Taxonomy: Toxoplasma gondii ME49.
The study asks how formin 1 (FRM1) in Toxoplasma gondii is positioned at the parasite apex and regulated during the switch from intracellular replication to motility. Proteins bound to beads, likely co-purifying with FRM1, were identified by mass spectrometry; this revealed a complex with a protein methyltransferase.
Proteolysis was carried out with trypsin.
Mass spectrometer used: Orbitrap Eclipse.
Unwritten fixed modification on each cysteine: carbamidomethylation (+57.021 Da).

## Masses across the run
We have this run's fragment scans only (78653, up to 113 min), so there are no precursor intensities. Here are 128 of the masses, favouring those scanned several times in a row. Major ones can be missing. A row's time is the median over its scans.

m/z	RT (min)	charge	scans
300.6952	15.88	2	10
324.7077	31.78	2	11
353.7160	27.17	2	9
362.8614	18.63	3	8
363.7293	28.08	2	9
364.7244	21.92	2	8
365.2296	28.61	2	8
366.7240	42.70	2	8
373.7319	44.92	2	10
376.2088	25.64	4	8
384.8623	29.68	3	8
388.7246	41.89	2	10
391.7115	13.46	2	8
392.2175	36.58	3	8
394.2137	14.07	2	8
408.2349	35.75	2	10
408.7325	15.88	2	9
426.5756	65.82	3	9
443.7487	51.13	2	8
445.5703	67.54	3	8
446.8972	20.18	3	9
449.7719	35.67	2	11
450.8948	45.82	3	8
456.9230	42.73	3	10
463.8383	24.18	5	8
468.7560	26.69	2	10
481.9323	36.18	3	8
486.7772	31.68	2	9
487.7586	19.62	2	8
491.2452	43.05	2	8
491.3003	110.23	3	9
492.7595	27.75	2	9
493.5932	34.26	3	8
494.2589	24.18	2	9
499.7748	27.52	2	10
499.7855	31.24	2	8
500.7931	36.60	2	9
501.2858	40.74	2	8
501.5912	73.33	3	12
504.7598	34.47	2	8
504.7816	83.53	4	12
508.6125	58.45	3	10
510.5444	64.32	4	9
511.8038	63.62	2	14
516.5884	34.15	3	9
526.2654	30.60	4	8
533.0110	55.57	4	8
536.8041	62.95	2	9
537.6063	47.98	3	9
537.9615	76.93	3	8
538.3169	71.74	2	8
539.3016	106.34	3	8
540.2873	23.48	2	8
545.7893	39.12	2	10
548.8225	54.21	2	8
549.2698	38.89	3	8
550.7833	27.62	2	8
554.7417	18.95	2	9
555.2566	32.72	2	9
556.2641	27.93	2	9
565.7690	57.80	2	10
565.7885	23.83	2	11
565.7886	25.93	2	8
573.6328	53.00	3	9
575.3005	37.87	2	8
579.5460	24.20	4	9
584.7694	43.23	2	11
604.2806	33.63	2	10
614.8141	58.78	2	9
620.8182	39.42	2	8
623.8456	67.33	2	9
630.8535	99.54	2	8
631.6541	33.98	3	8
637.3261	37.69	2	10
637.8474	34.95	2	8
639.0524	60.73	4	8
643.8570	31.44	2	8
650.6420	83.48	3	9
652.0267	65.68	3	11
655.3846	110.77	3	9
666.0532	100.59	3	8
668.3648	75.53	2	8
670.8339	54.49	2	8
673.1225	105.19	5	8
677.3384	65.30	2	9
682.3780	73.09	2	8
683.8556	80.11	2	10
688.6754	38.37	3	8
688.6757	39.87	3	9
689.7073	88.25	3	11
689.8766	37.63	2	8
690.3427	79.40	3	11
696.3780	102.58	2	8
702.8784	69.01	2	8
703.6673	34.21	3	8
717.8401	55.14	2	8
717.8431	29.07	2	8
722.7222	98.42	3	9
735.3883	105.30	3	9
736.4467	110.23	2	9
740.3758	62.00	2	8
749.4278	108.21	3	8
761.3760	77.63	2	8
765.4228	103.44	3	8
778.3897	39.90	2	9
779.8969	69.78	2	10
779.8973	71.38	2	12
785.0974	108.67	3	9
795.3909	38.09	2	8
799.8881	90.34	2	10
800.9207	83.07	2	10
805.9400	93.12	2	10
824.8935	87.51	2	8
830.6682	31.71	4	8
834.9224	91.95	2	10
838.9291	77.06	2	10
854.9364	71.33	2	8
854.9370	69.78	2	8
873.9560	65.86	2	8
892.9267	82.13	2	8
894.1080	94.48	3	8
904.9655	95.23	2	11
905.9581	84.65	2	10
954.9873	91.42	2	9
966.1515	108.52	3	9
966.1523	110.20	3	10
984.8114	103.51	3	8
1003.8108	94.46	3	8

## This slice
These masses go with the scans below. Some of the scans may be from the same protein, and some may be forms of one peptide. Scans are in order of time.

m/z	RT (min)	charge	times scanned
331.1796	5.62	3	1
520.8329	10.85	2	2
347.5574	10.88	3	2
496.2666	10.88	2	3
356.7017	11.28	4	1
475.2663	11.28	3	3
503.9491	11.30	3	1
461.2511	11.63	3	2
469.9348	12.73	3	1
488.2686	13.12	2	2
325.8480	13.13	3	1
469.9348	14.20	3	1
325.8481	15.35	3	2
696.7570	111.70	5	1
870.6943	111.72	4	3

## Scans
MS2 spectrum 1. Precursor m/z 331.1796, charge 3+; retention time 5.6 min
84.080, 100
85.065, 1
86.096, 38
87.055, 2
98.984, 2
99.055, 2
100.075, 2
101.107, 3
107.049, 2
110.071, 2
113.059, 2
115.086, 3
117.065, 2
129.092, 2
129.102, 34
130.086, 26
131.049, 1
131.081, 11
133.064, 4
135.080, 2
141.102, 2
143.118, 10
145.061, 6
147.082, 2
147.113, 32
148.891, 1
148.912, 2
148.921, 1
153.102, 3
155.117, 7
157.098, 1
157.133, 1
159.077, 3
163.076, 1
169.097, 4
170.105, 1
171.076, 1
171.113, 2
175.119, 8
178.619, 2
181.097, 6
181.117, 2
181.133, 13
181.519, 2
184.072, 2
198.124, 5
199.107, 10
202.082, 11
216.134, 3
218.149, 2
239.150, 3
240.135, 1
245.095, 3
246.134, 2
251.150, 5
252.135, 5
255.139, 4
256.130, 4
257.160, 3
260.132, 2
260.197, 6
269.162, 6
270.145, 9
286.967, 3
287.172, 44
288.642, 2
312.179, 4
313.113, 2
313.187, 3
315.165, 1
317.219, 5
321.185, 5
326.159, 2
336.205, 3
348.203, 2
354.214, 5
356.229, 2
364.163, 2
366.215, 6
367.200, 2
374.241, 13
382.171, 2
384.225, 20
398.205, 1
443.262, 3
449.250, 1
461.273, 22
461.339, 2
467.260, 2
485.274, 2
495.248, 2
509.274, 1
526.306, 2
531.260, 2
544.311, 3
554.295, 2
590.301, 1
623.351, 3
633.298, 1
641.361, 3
Assignments: [(84.080, "imm K-NH3"), (86.096, "imm L/I"), (101.107, "a1"), (117.065, "internal SG-CO"), (129.102, "y1-H2O"), (130.086, "y1-NH3"), (131.081, "internal SA-CO"), (141.102, "internal AP-CO"), (143.118, "internal GI-CO"), (145.061, "internal SG"), (147.113, "y1"), (159.077, "internal SA"), (169.097, "internal AP"), (171.113, "internal GI"), (184.072, "internal SGG-H2O"), (198.124, "b2-H2O"), (199.107, "b2-NH3"), (202.082, "internal SGG"), (216.134, "b2"), (245.095, "internal PM(+15.99)"), (256.130, "internal SAP"), (260.197, "y2"), (269.162, "b3-H2O"), (270.145, "b3-NH3"), (287.172, "b3"), (315.165, "internal SGGI"), (317.219, "y3"), (356.229, "y4-H2O"), (366.215, "b4-H2O"), (367.200, "b4-NH3"), (374.241, "y4"), (384.225, "b4"), (443.262, "y5-H2O"), (461.273, "y5"), (467.260, "b5-CH4SO"), (531.260, "b5"), (544.311, "y6-CH4SO"), (554.295, "b6-CH4SO"), (590.301, "y6-H2O"), (641.361, "y7-CH4SO")]
Best hit: KSAPM(+15.99)SGGIK [0.99]
Protein: Histone H3 (TGME49_218260, A0A125YLK8)

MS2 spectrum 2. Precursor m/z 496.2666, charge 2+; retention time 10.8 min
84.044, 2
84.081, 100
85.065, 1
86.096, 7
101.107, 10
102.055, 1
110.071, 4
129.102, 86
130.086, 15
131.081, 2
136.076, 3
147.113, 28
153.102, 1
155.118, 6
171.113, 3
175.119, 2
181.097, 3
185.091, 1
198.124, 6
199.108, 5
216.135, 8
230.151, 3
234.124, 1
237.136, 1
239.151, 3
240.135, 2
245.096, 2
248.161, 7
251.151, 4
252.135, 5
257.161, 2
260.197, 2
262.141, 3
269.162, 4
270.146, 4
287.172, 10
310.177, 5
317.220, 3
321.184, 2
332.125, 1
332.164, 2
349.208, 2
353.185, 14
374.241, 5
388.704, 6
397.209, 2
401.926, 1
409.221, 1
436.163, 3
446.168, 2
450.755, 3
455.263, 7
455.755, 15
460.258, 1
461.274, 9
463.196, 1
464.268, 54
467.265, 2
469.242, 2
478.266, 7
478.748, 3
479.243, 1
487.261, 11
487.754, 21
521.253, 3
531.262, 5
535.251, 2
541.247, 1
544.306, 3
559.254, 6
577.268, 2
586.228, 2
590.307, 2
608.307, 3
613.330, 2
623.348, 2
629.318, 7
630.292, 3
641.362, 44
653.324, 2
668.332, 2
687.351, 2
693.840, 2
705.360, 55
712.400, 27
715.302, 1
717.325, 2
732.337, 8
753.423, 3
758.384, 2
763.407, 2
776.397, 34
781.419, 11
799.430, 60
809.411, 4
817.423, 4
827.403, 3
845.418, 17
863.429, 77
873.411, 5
The same neutral mass as scan 1, in a different charge state, but 5 min later. Recurring here: scan 1's b2, b3, b5, y1, y2, y3, y4 and y5.
Assignments: [(84.081, "imm K-NH3"), (86.096, "imm L/I"), (101.107, "a1"), (129.102, "y1-H2O"), (130.086, "y1-NH3"), (147.113, "y1"), (198.124, "b2-H2O"), (199.108, "b2-NH3"), (216.135, "b2"), (260.197, "y2"), (269.162, "b3-H2O"), (270.146, "b3-NH3"), (287.172, "b3"), (317.220, "y3"), (321.184, "y7-CH4SO^2"), (353.185, "y7^2"), (374.241, "y4"), (388.704, "y8^2"), (446.168, "internal PM(+15.99)SGG"), (461.274, "y5"), (464.268, "prec-CH4SO^2"), (467.265, "b5-CH4SO"), (487.261, "prec-H2O^2"), (487.754, "prec-NH3^2"), (531.262, "b5"), (559.254, "internal PM(+15.99)SGGI"), (608.307, "y6"), (641.362, "y7-CH4SO"), (687.351, "y7-H2O"), (705.360, "y7"), (712.400, "y8-CH4SO"), (715.302, "b8-NH3"), (732.337, "b8"), (758.384, "y8-H2O"), (776.397, "y8"), (781.419, "b9-CH4SO"), (799.430, "y9-CH4SO"), (817.423, "a9"), (827.403, "b9-H2O"), (845.418, "b9"), (863.429, "y9")]
Best hit: KSAPM(+15.99)SGGIK [0.99]
Protein: Histone H3 (TGME49_218260, A0A125YLK8)

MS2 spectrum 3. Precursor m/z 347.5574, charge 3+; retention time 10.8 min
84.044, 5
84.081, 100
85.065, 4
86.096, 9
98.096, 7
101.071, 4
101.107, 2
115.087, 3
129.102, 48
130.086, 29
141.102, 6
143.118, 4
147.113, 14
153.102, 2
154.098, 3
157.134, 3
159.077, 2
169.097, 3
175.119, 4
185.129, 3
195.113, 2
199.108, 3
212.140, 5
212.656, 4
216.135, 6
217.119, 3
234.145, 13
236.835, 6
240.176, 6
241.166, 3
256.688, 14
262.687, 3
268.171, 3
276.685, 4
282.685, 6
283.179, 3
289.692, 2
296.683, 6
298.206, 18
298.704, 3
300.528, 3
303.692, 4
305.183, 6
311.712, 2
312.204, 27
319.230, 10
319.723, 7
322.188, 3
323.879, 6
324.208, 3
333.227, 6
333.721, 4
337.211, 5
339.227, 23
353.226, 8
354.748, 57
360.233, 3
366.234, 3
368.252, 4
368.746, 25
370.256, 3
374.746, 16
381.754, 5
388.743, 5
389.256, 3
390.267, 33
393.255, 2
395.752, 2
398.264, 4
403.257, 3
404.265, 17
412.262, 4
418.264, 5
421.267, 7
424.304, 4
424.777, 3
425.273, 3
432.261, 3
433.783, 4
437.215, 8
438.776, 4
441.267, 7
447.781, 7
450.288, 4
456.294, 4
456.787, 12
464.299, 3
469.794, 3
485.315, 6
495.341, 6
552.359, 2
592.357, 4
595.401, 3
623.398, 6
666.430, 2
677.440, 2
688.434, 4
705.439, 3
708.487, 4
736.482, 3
Assignments: [(84.044, "imm Q-NH3"), (84.081, "imm K-NH3"), (86.096, "imm L/I"), (101.071, "imm Q"), (101.107, "imm K"), (129.102, "y1-H2O"), (130.086, "y1-NH3"), (141.102, "a2"), (147.113, "y1"), (154.098, "b3-H2O^2"), (169.097, "b2"), (216.135, "y2-H2O"), (217.119, "y2-NH3"), (234.145, "y2"), (303.692, "b5-NH3^2"), (305.183, "y3"), (312.204, "b5^2"), (323.879, "y8^3"), (360.233, "b6-NH3^2"), (368.746, "b6^2"), (395.752, "b7-NH3^2"), (404.265, "b7^2"), (418.264, "y4"), (424.304, "internal PRK(+42.05)"), (438.776, "b8-H2O^2"), (447.781, "b8^2"), (485.315, "y8^2"), (495.341, "b4"), (552.359, "internal PRK(+42.05)Q"), (595.401, "a5"), (623.398, "b5"), (708.487, "a6"), (736.482, "b6")]
Best hit: APRK(+42.05)QLASK [0.85]
Protein: Histone H3 (TGME49_218260, A0A125YLK8)

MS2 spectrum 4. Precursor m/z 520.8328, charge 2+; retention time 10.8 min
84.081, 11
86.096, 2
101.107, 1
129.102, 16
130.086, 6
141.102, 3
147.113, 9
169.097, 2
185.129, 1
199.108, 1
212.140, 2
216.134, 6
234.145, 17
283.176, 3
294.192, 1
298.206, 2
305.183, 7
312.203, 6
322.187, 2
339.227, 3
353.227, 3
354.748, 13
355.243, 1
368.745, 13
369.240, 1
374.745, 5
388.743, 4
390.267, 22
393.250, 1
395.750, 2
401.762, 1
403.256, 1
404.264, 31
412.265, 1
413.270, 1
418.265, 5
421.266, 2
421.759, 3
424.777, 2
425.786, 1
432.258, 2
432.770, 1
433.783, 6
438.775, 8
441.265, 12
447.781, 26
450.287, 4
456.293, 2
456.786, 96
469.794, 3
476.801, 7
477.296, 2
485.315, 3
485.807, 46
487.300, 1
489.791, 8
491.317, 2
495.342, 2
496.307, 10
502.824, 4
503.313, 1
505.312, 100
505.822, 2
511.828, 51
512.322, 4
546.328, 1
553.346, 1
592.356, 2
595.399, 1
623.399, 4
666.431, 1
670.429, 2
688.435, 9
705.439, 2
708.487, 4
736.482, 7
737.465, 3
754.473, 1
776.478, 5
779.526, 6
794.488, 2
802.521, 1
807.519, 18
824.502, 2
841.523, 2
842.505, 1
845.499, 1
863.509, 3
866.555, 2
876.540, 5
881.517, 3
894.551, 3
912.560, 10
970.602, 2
The same neutral mass as scan 3, in a different charge state and at about the same time. The peaks in common include that scan's b6^2, b7^2, b8^2, y1, y2, y3, y4 and y8^2.
Assignments: [(84.081, "imm K-NH3"), (86.096, "imm L/I"), (101.107, "imm K"), (129.102, "y1-H2O"), (130.086, "y1-NH3"), (141.102, "a2"), (147.113, "y1"), (169.097, "b2"), (216.134, "y2-H2O"), (234.145, "y2"), (305.183, "y3"), (312.203, "b5^2"), (368.745, "b6^2"), (395.750, "b7-NH3^2"), (404.264, "b7^2"), (418.265, "y4"), (438.775, "b8-H2O^2"), (447.781, "b8^2"), (476.801, "y8-NH3^2"), (485.315, "y8^2"), (495.342, "b4"), (511.828, "prec-H2O^2"), (512.322, "prec-NH3^2"), (546.328, "y5"), (623.399, "b5"), (708.487, "a6"), (736.482, "b6"), (779.526, "a7"), (807.519, "b7"), (866.555, "a8"), (876.540, "b8-H2O"), (894.551, "b8")]
Best hit: APRK(+42.05)QLASK [0.85]
Protein: Histone H3 (TGME49_218260, A0A125YLK8)

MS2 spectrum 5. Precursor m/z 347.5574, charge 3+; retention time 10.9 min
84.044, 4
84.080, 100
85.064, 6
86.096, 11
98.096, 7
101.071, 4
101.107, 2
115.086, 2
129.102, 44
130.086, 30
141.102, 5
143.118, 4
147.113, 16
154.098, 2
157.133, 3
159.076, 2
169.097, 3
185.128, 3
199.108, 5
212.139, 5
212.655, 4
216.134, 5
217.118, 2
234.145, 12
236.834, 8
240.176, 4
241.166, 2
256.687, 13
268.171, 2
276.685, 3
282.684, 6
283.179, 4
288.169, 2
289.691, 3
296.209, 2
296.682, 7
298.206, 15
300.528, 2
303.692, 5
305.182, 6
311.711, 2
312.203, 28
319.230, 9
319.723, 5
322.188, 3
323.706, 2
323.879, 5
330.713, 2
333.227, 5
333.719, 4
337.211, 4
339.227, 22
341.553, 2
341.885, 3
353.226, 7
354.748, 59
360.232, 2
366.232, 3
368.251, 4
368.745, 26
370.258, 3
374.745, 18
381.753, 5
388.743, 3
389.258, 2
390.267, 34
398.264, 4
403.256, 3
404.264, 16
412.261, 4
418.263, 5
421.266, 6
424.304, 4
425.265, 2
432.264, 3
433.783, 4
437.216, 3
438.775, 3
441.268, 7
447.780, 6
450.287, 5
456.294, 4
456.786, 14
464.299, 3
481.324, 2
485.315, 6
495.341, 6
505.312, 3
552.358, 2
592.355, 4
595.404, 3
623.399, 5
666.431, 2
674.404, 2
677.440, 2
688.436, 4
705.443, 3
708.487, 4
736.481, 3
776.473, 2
The same precursor as scan 3 and at about the same time. Recurring here: scan 3's b7^2, b8^2, y1, y2, y3, y4, y8^2 and y8^3.
Assignments: [(84.044, "imm Q-NH3"), (84.080, "imm K-NH3"), (86.096, "imm L/I"), (101.071, "imm Q"), (101.107, "imm K"), (129.102, "y1-H2O"), (130.086, "y1-NH3"), (141.102, "a2"), (147.113, "y1"), (154.098, "b3-H2O^2"), (169.097, "b2"), (216.134, "y2-H2O"), (217.118, "y2-NH3"), (234.145, "y2"), (303.692, "b5-NH3^2"), (305.182, "y3"), (312.203, "b5^2"), (323.879, "y8^3"), (341.553, "prec-H2O^3"), (341.885, "prec-NH3^3"), (360.232, "b6-NH3^2"), (368.745, "b6^2"), (404.264, "b7^2"), (418.263, "y4"), (424.304, "internal PRK(+42.05)"), (438.775, "b8-H2O^2"), (447.780, "b8^2"), (485.315, "y8^2"), (495.341, "b4"), (552.358, "internal PRK(+42.05)Q"), (595.404, "a5"), (623.399, "b5"), (708.487, "a6"), (736.481, "b6")]
Best hit: APRK(+42.05)QLASK [0.85]
Protein: Histone H3 (TGME49_218260, A0A125YLK8)

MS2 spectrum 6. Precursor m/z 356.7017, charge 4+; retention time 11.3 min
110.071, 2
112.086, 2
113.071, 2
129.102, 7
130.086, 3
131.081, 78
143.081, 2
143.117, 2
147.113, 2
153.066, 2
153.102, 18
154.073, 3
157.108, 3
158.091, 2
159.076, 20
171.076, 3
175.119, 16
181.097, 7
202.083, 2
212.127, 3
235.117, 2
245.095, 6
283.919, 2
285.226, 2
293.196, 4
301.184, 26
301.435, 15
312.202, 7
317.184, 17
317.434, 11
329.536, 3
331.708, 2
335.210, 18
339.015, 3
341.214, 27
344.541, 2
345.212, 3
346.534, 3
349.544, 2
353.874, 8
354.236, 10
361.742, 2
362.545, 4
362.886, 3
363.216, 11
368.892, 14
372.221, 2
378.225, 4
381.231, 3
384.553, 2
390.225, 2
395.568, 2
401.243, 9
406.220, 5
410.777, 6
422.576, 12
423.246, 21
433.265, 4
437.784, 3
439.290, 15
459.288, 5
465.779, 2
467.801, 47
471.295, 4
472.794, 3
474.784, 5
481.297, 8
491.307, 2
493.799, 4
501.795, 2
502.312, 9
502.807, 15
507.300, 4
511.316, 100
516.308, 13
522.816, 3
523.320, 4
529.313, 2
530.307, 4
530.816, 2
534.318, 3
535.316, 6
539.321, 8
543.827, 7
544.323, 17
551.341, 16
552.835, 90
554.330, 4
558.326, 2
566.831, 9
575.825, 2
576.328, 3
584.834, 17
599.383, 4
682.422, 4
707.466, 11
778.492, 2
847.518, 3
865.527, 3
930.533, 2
Assignments: [(110.071, "imm H"), (112.086, "imm R-NH3"), (131.081, "a2"), (157.108, "y1-H2O"), (158.091, "y1-NH3"), (159.076, "b2"), (175.119, "y1"), (202.083, "internal SGG"), (235.117, "internal PH"), (245.095, "internal PM(+15.99)"), (293.196, "y7^3"), (312.202, "y8^3"), (317.184, "y11^4"), (317.434, "y11^4 M+1"), (341.214, "y9^3"), (354.236, "y5^2"), (363.216, "internal KPH"), (390.225, "y10^3"), (410.777, "y6^2"), (422.576, "y11^3"), (439.290, "y7^2"), (459.288, "y8-NH3^2"), (467.801, "y8^2"), (502.312, "y9-H2O^2"), (502.807, "y9-NH3^2"), (511.316, "y9^2"), (552.835, "y10-CH4SO^2"), (575.825, "y10-H2O^2"), (584.834, "y10^2"), (707.466, "y5")]
Best hit: SAPM(+15.99)SGGIK(+42.05)KPHR [0.40]; SAPM(+15.99)SGGIKK(+42.05)PHR [0.40]
Same sequence; the site is what is uncertain.
Protein: Histone H3 (TGME49_218260, A0A125YLK8), if the peptide is right

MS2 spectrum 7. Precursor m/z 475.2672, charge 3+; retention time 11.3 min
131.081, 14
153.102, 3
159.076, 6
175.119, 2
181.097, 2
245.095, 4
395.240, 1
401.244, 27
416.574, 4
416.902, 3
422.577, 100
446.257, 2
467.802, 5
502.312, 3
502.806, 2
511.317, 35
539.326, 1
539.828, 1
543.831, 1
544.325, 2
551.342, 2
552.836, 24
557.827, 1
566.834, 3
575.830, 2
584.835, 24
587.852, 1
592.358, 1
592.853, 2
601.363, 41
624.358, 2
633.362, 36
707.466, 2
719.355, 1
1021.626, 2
Assignments: [(131.081, "a2"), (159.076, "b2"), (175.119, "y1"), (422.577, "y11^3"), (446.257, "y12^3"), (467.802, "y8^2"), (502.312, "y9-H2O^2"), (502.806, "y9-NH3^2"), (511.317, "y9^2"), (552.836, "y10-CH4SO^2"), (575.830, "y10-H2O^2"), (584.835, "y10^2"), (601.363, "y11-CH4SO^2"), (624.358, "y11-H2O^2"), (633.362, "y11^2"), (707.466, "y5"), (1021.626, "y9")]
Best hit: SAPM(+15.99)SGGIK(+42.05)KPHR [0.45]; SAPM(+15.99)SGGIKK(+42.05)PHR [0.45]
Same sequence; the site is what is uncertain.
Protein: Histone H3 (TGME49_218260, A0A125YLK8)

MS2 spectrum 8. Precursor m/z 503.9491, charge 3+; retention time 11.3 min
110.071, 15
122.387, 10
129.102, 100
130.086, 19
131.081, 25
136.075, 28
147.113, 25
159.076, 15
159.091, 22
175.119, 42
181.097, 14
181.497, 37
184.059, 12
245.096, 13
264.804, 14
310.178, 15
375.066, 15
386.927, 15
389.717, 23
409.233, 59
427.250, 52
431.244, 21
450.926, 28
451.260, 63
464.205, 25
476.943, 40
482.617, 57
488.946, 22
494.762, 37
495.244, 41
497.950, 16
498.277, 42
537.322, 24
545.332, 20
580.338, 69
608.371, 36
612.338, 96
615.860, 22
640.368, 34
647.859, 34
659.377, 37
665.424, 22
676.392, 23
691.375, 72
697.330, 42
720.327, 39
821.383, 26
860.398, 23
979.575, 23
Against scan 2, this peptide measures about 518.31 Da heavier. Moved by the same mass, divided by the ion's charge: scan 2's y1 to 665.424 (y5 here), y5 to 979.575 (y9 here), y7^2 to 612.338 (y11^2 here), y8^2 to 647.859 (y12^2 here).
Assignments: [(110.071, "imm H"), (175.119, "y1"), (409.233, "y3"), (482.617, "prec-CH4SO^3"), (497.950, "prec-H2O^3"), (498.277, "prec-NH3^3"), (537.322, "y4"), (580.338, "y11-CH4SO^2"), (612.338, "y11^2"), (615.860, "y12-CH4SO^2"), (647.859, "y12^2"), (659.377, "y13-CH4SO^2"), (665.424, "y5"), (691.375, "y13^2"), (979.575, "y9")]
Best hit: KSAPM(+15.99)SGGIKKPHR [0.99]
Protein: Histone H3 (TGME49_218260, A0A125YLK8)

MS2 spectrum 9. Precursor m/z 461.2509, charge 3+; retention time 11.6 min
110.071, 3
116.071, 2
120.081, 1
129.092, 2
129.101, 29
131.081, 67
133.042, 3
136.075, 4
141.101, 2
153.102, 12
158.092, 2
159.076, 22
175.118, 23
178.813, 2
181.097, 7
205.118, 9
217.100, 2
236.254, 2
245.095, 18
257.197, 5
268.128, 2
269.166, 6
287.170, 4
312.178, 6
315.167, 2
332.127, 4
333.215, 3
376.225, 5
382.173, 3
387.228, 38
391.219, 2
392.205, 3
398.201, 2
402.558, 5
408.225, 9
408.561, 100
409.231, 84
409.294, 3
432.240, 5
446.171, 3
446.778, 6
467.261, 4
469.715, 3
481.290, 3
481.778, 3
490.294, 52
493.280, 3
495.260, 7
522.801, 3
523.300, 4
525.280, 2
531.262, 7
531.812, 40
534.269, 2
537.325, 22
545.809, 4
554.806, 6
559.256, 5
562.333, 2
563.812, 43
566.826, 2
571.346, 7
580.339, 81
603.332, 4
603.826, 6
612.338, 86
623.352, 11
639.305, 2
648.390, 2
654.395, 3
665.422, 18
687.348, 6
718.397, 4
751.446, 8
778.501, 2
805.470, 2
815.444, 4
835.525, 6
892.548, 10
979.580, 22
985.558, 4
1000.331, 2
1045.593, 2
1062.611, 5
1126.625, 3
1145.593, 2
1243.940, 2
Against scan 8, this peptide measures about 128.09 Da lighter. The peaks in common include scan 8's y1, y3, y4, y5, y9 and y11^2.
Assignments: [(110.071, "imm H"), (131.081, "a2"), (158.092, "y1-NH3"), (159.076, "b2"), (175.118, "y1"), (205.118, "y3^2"), (217.100, "internal PM(+15.99)-CO"), (245.095, "internal PM(+15.99)"), (257.197, "internal KK"), (269.166, "y4^2"), (312.178, "y2"), (315.167, "internal SGGI"), (332.127, "internal PM(+15.99)S"), (333.215, "y5^2"), (391.219, "y3-H2O"), (392.205, "y3-NH3"), (408.561, "y11^3"), (409.231, "y3"), (432.240, "y12^3"), (446.171, "internal PM(+15.99)SGG"), (446.778, "y8^2"), (481.290, "y9-H2O^2"), (481.778, "y9-NH3^2"), (490.294, "y9^2"), (531.812, "y10-CH4SO^2"), (537.325, "y4"), (554.806, "y10-H2O^2"), (559.256, "internal PM(+15.99)SGGI"), (563.812, "y10^2"), (580.339, "y11-CH4SO^2"), (603.332, "y11-H2O^2"), (603.826, "y11-NH3^2"), (612.338, "y11^2"), (648.390, "y5-NH3"), (665.422, "y5"), (778.501, "y6"), (835.525, "y7"), (892.548, "y8"), (979.580, "y9"), (1062.611, "y10-CH4SO"), (1126.625, "y10")]
Best hit: SAPM(+15.99)SGGIKKPHR [0.99]
Protein: Histone H3 (TGME49_218260, A0A125YLK8)

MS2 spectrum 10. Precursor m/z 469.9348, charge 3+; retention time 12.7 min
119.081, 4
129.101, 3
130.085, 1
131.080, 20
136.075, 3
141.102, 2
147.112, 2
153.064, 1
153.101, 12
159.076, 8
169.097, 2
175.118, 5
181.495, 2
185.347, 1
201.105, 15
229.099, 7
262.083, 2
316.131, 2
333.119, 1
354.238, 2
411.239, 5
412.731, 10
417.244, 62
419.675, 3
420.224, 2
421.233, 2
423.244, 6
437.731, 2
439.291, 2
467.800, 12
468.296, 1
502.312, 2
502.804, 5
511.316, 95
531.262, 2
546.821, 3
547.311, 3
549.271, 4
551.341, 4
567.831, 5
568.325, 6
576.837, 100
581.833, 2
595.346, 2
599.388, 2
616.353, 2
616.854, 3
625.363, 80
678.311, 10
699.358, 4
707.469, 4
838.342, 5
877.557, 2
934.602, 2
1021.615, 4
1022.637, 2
Assignments: [(131.080, "a2"), (141.102, "internal AP-CO"), (159.076, "b2"), (169.097, "internal AP"), (175.118, "y1"), (201.105, "internal PM-CO"), (229.099, "internal PM"), (316.131, "internal PMS"), (354.238, "y5^2"), (417.244, "y11^3"), (439.291, "y7^2"), (467.800, "y8^2"), (502.312, "y9-H2O^2"), (502.804, "y9-NH3^2"), (511.316, "y9^2"), (567.831, "y10-H2O^2"), (568.325, "y10-NH3^2"), (576.837, "y10^2"), (616.353, "y11-H2O^2"), (616.854, "y11-NH3^2"), (625.363, "y11^2"), (707.469, "y5"), (877.557, "y7"), (934.602, "y8"), (1021.615, "y9")]
Best hit: SAPMSGGIK(+42.05)KPHR [0.45]; SAPMSGGIKK(+42.05)PHR [0.45]
Same sequence; the site is what is uncertain.
Protein: Histone H3 (TGME49_218260, A0A125YLK8)

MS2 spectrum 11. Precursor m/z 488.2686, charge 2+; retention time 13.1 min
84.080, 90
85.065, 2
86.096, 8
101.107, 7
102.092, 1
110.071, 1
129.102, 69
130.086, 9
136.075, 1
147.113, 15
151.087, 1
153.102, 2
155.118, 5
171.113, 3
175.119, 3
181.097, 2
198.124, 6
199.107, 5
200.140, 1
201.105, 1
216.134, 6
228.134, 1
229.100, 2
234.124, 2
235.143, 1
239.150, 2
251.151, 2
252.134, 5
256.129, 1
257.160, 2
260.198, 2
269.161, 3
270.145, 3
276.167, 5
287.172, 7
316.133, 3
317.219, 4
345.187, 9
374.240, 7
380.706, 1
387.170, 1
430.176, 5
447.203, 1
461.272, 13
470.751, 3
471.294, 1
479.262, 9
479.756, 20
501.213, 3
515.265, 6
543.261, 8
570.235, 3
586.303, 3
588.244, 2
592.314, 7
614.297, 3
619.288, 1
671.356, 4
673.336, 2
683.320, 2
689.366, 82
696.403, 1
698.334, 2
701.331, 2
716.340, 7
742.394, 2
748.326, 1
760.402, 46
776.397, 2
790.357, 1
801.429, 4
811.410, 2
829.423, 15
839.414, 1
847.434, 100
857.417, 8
Against scan 1, this peptide measures about 15.99 Da lighter. Recurring here: that scan's b2, b3, y1, y2, y3, y4 and y5. Shifted by that mass: scan 1's b5 to 515.265.
Assignments: [(84.080, "imm K-NH3"), (86.096, "imm L/I"), (101.107, "a1"), (129.102, "y1-H2O"), (130.086, "y1-NH3"), (147.113, "y1"), (171.113, "internal GI"), (198.124, "b2-H2O"), (199.107, "b2-NH3"), (201.105, "internal PM-CO"), (216.134, "b2"), (228.134, "internal GGI"), (229.100, "internal PM"), (256.129, "internal SAP"), (260.198, "y2"), (269.161, "b3-H2O"), (270.145, "b3-NH3"), (287.172, "b3"), (316.133, "internal PMS"), (317.219, "y3"), (345.187, "y7^2"), (374.240, "y4"), (380.706, "y8^2"), (387.170, "internal SAPM"), (430.176, "internal PMSGG"), (461.272, "y5"), (479.262, "prec-H2O^2"), (479.756, "prec-NH3^2"), (515.265, "b5"), (543.261, "internal PMSGGI"), (592.314, "y6"), (671.356, "y7-H2O"), (689.366, "y7"), (698.334, "b8-H2O"), (716.340, "b8"), (742.394, "y8-H2O"), (760.402, "y8"), (801.429, "a9"), (811.410, "b9-H2O"), (829.423, "b9"), (847.434, "y9")]
Best hit: KSAPMSGGIK [0.99]
Protein: Histone H3 (TGME49_218260, A0A125YLK8)

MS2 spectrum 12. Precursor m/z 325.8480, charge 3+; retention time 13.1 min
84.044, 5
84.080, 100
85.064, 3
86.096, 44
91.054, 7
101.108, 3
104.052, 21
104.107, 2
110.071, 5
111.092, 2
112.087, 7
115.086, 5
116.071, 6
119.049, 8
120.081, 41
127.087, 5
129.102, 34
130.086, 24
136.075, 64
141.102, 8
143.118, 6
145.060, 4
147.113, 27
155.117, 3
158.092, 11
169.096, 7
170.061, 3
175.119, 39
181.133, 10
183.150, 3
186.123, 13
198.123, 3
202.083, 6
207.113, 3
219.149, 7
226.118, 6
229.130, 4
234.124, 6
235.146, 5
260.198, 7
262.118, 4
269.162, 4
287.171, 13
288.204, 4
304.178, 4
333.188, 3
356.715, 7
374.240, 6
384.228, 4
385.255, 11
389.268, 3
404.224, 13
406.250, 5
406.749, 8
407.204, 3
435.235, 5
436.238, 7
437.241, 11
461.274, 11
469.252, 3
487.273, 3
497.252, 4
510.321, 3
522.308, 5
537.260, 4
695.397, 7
Same neutral mass as scan 11, in a different charge state and at about the same time. The peaks in common include that scan's b3, y1, y2, y4 and y5.
Assignments: [(84.080, "imm K-NH3"), (86.096, "imm L/I"), (101.108, "a1"), (104.052, "imm M"), (129.102, "y1-H2O"), (130.086, "y1-NH3"), (147.113, "y1"), (198.123, "b2-H2O"), (202.083, "internal SGG"), (260.198, "y2"), (269.162, "b3-H2O"), (287.171, "b3"), (374.240, "y4"), (384.228, "b4"), (461.274, "y5"), (497.252, "b5-H2O")]
Best hit: KSAPMSGGIK [0.99]
Protein: Histone H3 (TGME49_218260, A0A125YLK8)

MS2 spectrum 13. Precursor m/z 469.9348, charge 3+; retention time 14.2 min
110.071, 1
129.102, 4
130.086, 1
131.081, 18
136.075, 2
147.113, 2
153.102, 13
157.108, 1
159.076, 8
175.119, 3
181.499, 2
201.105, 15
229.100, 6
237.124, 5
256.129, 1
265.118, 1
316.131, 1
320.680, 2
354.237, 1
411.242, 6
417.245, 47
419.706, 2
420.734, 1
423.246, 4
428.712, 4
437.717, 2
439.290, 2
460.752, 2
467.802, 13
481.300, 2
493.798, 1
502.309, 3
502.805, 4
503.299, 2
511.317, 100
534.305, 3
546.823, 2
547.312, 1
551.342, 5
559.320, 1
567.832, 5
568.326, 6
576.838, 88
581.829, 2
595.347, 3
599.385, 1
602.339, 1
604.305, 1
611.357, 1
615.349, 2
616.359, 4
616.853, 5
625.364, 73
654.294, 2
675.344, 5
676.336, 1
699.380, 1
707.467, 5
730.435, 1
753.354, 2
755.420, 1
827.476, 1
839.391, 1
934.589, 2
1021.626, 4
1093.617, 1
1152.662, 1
Assignments: [(110.071, "imm H"), (131.081, "a2"), (157.108, "y1-H2O"), (159.076, "b2"), (175.119, "y1"), (201.105, "internal PM-CO"), (229.100, "internal PM"), (256.129, "b3"), (316.131, "internal PMS"), (354.237, "y5^2"), (417.245, "y11^3"), (439.290, "y7^2"), (467.802, "y8^2"), (502.309, "y9-H2O^2"), (502.805, "y9-NH3^2"), (511.317, "y9^2"), (567.832, "y10-H2O^2"), (568.326, "y10-NH3^2"), (576.838, "y10^2"), (616.359, "y11-H2O^2"), (616.853, "y11-NH3^2"), (625.364, "y11^2"), (707.467, "y5"), (934.589, "y8"), (1021.626, "y9"), (1152.662, "y10")]
Best hit: SAPMSGGIK(+42.05)KPHR [0.45]; SAPMSGGIKK(+42.05)PHR [0.45]
Same sequence; the site is what is uncertain.
Protein: Histone H3 (TGME49_218260, A0A125YLK8)

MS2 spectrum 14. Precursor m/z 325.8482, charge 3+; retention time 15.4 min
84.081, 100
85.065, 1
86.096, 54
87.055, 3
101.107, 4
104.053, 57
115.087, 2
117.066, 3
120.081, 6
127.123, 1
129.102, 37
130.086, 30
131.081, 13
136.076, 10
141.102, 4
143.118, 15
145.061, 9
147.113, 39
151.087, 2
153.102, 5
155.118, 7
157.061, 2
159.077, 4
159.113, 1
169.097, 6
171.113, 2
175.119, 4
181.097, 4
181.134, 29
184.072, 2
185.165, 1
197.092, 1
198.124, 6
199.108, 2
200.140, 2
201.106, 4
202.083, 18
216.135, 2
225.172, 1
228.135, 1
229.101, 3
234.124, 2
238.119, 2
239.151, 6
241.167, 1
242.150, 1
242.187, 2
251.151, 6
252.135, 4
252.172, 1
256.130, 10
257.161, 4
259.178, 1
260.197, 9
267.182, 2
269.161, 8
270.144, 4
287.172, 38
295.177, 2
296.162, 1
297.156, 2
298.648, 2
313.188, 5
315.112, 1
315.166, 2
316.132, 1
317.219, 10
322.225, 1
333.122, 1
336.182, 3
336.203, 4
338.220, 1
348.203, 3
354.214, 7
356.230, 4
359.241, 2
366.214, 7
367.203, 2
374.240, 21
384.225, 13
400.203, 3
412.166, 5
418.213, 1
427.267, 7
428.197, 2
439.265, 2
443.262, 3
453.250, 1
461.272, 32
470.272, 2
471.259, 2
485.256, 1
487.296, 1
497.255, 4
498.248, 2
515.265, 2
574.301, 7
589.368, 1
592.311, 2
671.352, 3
Same neutral mass as scan 11, in a different charge state, but 2 min later. The peaks in common include that scan's b3, b5, y1, y2, y3, y4, y5 and y6.
Assignments: [(84.081, "imm K-NH3"), (86.096, "imm L/I"), (101.107, "a1"), (104.053, "imm M"), (117.066, "internal SG-CO"), (129.102, "y1-H2O"), (130.086, "y1-NH3"), (131.081, "internal SA-CO"), (141.102, "internal AP-CO"), (143.118, "internal GI-CO"), (145.061, "internal SG"), (147.113, "y1"), (159.077, "internal SA"), (159.113, "y3^2"), (169.097, "internal AP"), (171.113, "internal GI"), (184.072, "internal SGG-H2O"), (198.124, "b2-H2O"), (199.108, "b2-NH3"), (201.106, "internal PM-CO"), (202.083, "internal SGG"), (216.135, "b2"), (228.135, "internal GGI"), (229.101, "internal PM"), (238.119, "internal SAP-H2O"), (242.187, "y2-H2O"), (256.130, "internal SAP"), (259.178, "a3"), (260.197, "y2"), (269.161, "b3-H2O"), (270.144, "b3-NH3"), (287.172, "b3"), (315.166, "internal SGGI"), (316.132, "internal PMS"), (317.219, "y3"), (333.122, "internal MSGG"), (336.182, "y7-H2O^2"), (356.230, "y4-H2O"), (366.214, "b4-H2O"), (367.203, "b4-NH3"), (374.240, "y4"), (384.225, "b4"), (443.262, "y5-H2O"), (461.272, "y5"), (497.255, "b5-H2O"), (515.265, "b5"), (574.301, "y6-H2O"), (592.311, "y6"), (671.352, "y7-H2O")]
Best hit: KSAPMSGGIK [0.99]
Protein: Histone H3 (TGME49_218260, A0A125YLK8)

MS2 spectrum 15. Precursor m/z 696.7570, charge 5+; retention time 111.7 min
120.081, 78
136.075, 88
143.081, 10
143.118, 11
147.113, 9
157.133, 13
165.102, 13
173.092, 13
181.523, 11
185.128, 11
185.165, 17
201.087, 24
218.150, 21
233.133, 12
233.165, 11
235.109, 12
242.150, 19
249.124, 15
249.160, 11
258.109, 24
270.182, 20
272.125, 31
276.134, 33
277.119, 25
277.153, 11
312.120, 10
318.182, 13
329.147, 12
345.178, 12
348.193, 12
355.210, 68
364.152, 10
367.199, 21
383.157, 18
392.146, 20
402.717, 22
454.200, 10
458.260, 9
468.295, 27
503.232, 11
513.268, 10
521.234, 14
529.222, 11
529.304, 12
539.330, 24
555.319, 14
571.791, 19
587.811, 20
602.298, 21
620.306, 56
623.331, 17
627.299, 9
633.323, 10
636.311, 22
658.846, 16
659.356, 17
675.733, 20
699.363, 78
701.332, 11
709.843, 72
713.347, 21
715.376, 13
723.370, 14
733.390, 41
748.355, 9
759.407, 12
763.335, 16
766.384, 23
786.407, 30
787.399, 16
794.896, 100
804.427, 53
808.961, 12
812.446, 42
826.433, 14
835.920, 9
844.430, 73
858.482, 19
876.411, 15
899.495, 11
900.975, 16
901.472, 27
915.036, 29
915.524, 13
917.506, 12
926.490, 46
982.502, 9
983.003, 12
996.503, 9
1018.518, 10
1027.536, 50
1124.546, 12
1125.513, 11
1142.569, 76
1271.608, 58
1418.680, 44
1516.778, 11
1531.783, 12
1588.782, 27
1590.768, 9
Assignments: [(120.081, "imm F"), (136.075, "imm Y"), (143.081, "internal AA"), (147.113, "y1"), (157.133, "internal LA-CO"), (173.092, "internal EA-CO"), (185.128, "internal LA"), (201.087, "internal EA"), (218.150, "y2"), (235.109, "internal AY"), (242.150, "internal LQ"), (249.124, "internal FE-CO"), (249.160, "internal YL-CO"), (258.109, "internal QE"), (270.182, "internal LVG"), (272.125, "internal EAA"), (276.134, "b2"), (277.119, "internal FE"), (277.153, "internal YL"), (318.182, "internal GLF"), (329.147, "internal QEA"), (345.178, "internal SSAV"), (348.193, "internal AYL"), (355.210, "y3"), (364.152, "internal EAY"), (392.146, "internal FED"), (468.295, "y4"), (503.232, "b5-H2O"), (521.234, "b5"), (539.330, "y5"), (571.791, "y10^2"), (602.298, "b6-H2O"), (620.306, "b6"), (627.299, "y11-H2O^2"), (636.311, "y11^2"), (699.363, "y6"), (701.332, "y12-NH3^2"), (709.843, "y12^2"), (715.376, "b7-H2O"), (733.390, "b7"), (766.384, "y13^2"), (787.399, "b8-NH3"), (794.896, "y14^2"), (804.427, "b8"), (812.446, "y7"), (835.920, "y15-NH3^2"), (844.430, "y15^2"), (899.495, "b9-H2O"), (900.975, "y16^2"), (901.472, "y16^2 M+1"), (917.506, "b9"), (926.490, "y8"), (982.502, "y17^2"), (983.003, "y17^2 M+1"), (1027.536, "y9"), (1124.546, "y10-H2O"), (1142.569, "y10"), (1271.608, "y11"), (1418.680, "y12"), (1516.778, "b15"), (1588.782, "y14")]
Best hit: FQSSAVLALQEAAEAYLVGLFEDTNLCAIHAK [0.99]
Protein: a variant or close relative of Histone H3 (TGME49_218260, A0A125YLK8)

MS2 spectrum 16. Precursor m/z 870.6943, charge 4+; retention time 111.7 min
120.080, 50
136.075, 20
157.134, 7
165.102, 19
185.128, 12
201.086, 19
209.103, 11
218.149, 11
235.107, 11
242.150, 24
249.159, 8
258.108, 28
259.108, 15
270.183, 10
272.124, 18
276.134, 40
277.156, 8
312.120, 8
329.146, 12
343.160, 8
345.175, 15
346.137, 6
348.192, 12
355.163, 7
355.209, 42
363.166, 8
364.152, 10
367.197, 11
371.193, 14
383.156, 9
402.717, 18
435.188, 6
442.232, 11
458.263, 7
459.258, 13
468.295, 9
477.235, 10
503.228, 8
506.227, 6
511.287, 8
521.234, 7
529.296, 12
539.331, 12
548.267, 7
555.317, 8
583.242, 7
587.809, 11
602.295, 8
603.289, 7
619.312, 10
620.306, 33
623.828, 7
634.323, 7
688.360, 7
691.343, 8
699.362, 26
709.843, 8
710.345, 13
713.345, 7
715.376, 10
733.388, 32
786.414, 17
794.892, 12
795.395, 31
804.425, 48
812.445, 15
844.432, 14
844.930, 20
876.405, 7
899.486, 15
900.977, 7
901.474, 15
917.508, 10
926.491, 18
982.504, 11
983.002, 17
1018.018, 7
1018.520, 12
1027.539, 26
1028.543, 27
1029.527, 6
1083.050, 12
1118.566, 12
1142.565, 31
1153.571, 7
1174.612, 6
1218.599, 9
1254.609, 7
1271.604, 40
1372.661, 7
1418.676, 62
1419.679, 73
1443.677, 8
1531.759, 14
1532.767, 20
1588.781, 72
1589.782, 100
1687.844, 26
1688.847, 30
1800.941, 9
Same neutral mass as scan 15, in a different charge state and at about the same time. Recurring here: scan 15's y11, y12, y12^2, y14, y14^2, y15^2, y16^2 and y17^2.
Assignments: [(120.080, "imm F"), (136.075, "imm Y"), (157.134, "internal LA-CO"), (185.128, "internal LA"), (201.086, "internal EA"), (209.103, "internal HA"), (218.149, "y2"), (235.107, "internal AY"), (242.150, "internal LQ"), (249.159, "internal YL-CO"), (258.108, "internal QE"), (259.108, "b2-NH3"), (270.183, "internal LVG"), (272.124, "internal EAA"), (276.134, "b2"), (277.156, "internal YL"), (329.146, "internal QEA"), (343.160, "internal AAEA"), (345.175, "internal SSAV"), (346.137, "b3-NH3"), (348.192, "internal AYL"), (355.209, "y3"), (363.166, "b3"), (364.152, "internal EAY"), (371.193, "internal LQE"), (435.188, "internal AEAY"), (442.232, "internal ALQE"), (468.295, "y4"), (477.235, "internal EAYL"), (503.228, "b5-H2O"), (521.234, "b5"), (539.331, "y5"), (602.295, "b6-H2O"), (620.306, "b6"), (699.362, "y6"), (709.843, "y12^2"), (710.345, "y12^2 M+1"), (715.376, "b7-H2O"), (733.388, "b7"), (786.414, "b8-H2O"), (794.892, "y14^2"), (804.425, "b8"), (812.445, "y7"), (844.432, "y15^2"), (844.930, "y15^2 M+1"), (900.977, "y16^2"), (901.474, "y16^2 M+1"), (917.508, "b9"), (926.491, "y8"), (982.504, "y17^2"), (983.002, "y17^2 M+1"), (1018.018, "y18^2"), (1018.520, "y18^2 M+1"), (1027.539, "y9"), (1028.543, "b10-NH3"), (1142.565, "y10"), (1153.571, "y21^2"), (1174.612, "b11"), (1271.604, "y11"), (1418.676, "y12"), (1419.679, "y12 M+1"), (1531.759, "y13"), (1532.767, "y13 M+1"), (1588.781, "y14"), (1589.782, "y14 M+1"), (1687.844, "y15"), (1688.847, "y15 M+1"), (1800.941, "y16")]
Best hit: FQSSAVLALQEAAEAYLVGLFEDTNLCAIHAK [0.99]
Protein: a variant or close relative of Histone H3 (TGME49_218260, A0A125YLK8)

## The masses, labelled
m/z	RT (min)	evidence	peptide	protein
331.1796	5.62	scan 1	KSAPM(+15.99)SGGIK	Histone H3 (A0A125YLK8)
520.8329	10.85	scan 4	APRK(+42.05)QLASK	Histone H3 (A0A125YLK8)
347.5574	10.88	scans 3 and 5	APRK(+42.05)QLASK	Histone H3 (A0A125YLK8)
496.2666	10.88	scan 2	KSAPM(+15.99)SGGIK	Histone H3 (A0A125YLK8)
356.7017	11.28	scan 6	SAPM(+15.99)SGGIK(+42.05)KPHR (only a guess)	Histone H3 (A0A125YLK8), if the peptide is right
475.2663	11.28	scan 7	SAPM(+15.99)SGGIK(+42.05)KPHR (site uncertain)	Histone H3 (A0A125YLK8)
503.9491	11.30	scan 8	KSAPM(+15.99)SGGIKKPHR	Histone H3 (A0A125YLK8)
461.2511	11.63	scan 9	SAPM(+15.99)SGGIKKPHR	Histone H3 (A0A125YLK8)
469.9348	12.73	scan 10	SAPMSGGIK(+42.05)KPHR (site uncertain)	Histone H3 (A0A125YLK8)
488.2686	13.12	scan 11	KSAPMSGGIK	Histone H3 (A0A125YLK8)
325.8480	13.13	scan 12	KSAPMSGGIK	Histone H3 (A0A125YLK8)
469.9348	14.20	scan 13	SAPMSGGIK(+42.05)KPHR (site uncertain)	Histone H3 (A0A125YLK8)
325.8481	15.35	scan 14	KSAPMSGGIK	Histone H3 (A0A125YLK8)
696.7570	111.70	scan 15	FQSSAVLALQEAAEAYLVGLFEDTNLCAIHAK	a variant or close relative of Histone H3 (A0A125YLK8)
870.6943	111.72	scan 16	FQSSAVLALQEAAEAYLVGLFEDTNLCAIHAK	a variant or close relative of Histone H3 (A0A125YLK8)

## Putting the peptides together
- Scans 1, 2, 3, 4, 5, 7, 8, 9, 10, 11, 12, 13, 14, 15 and 16: 5 peptides of Histone H3 (TGME49_218260, A0A125YLK8) or of its close relatives. Scan 6 may belong here too.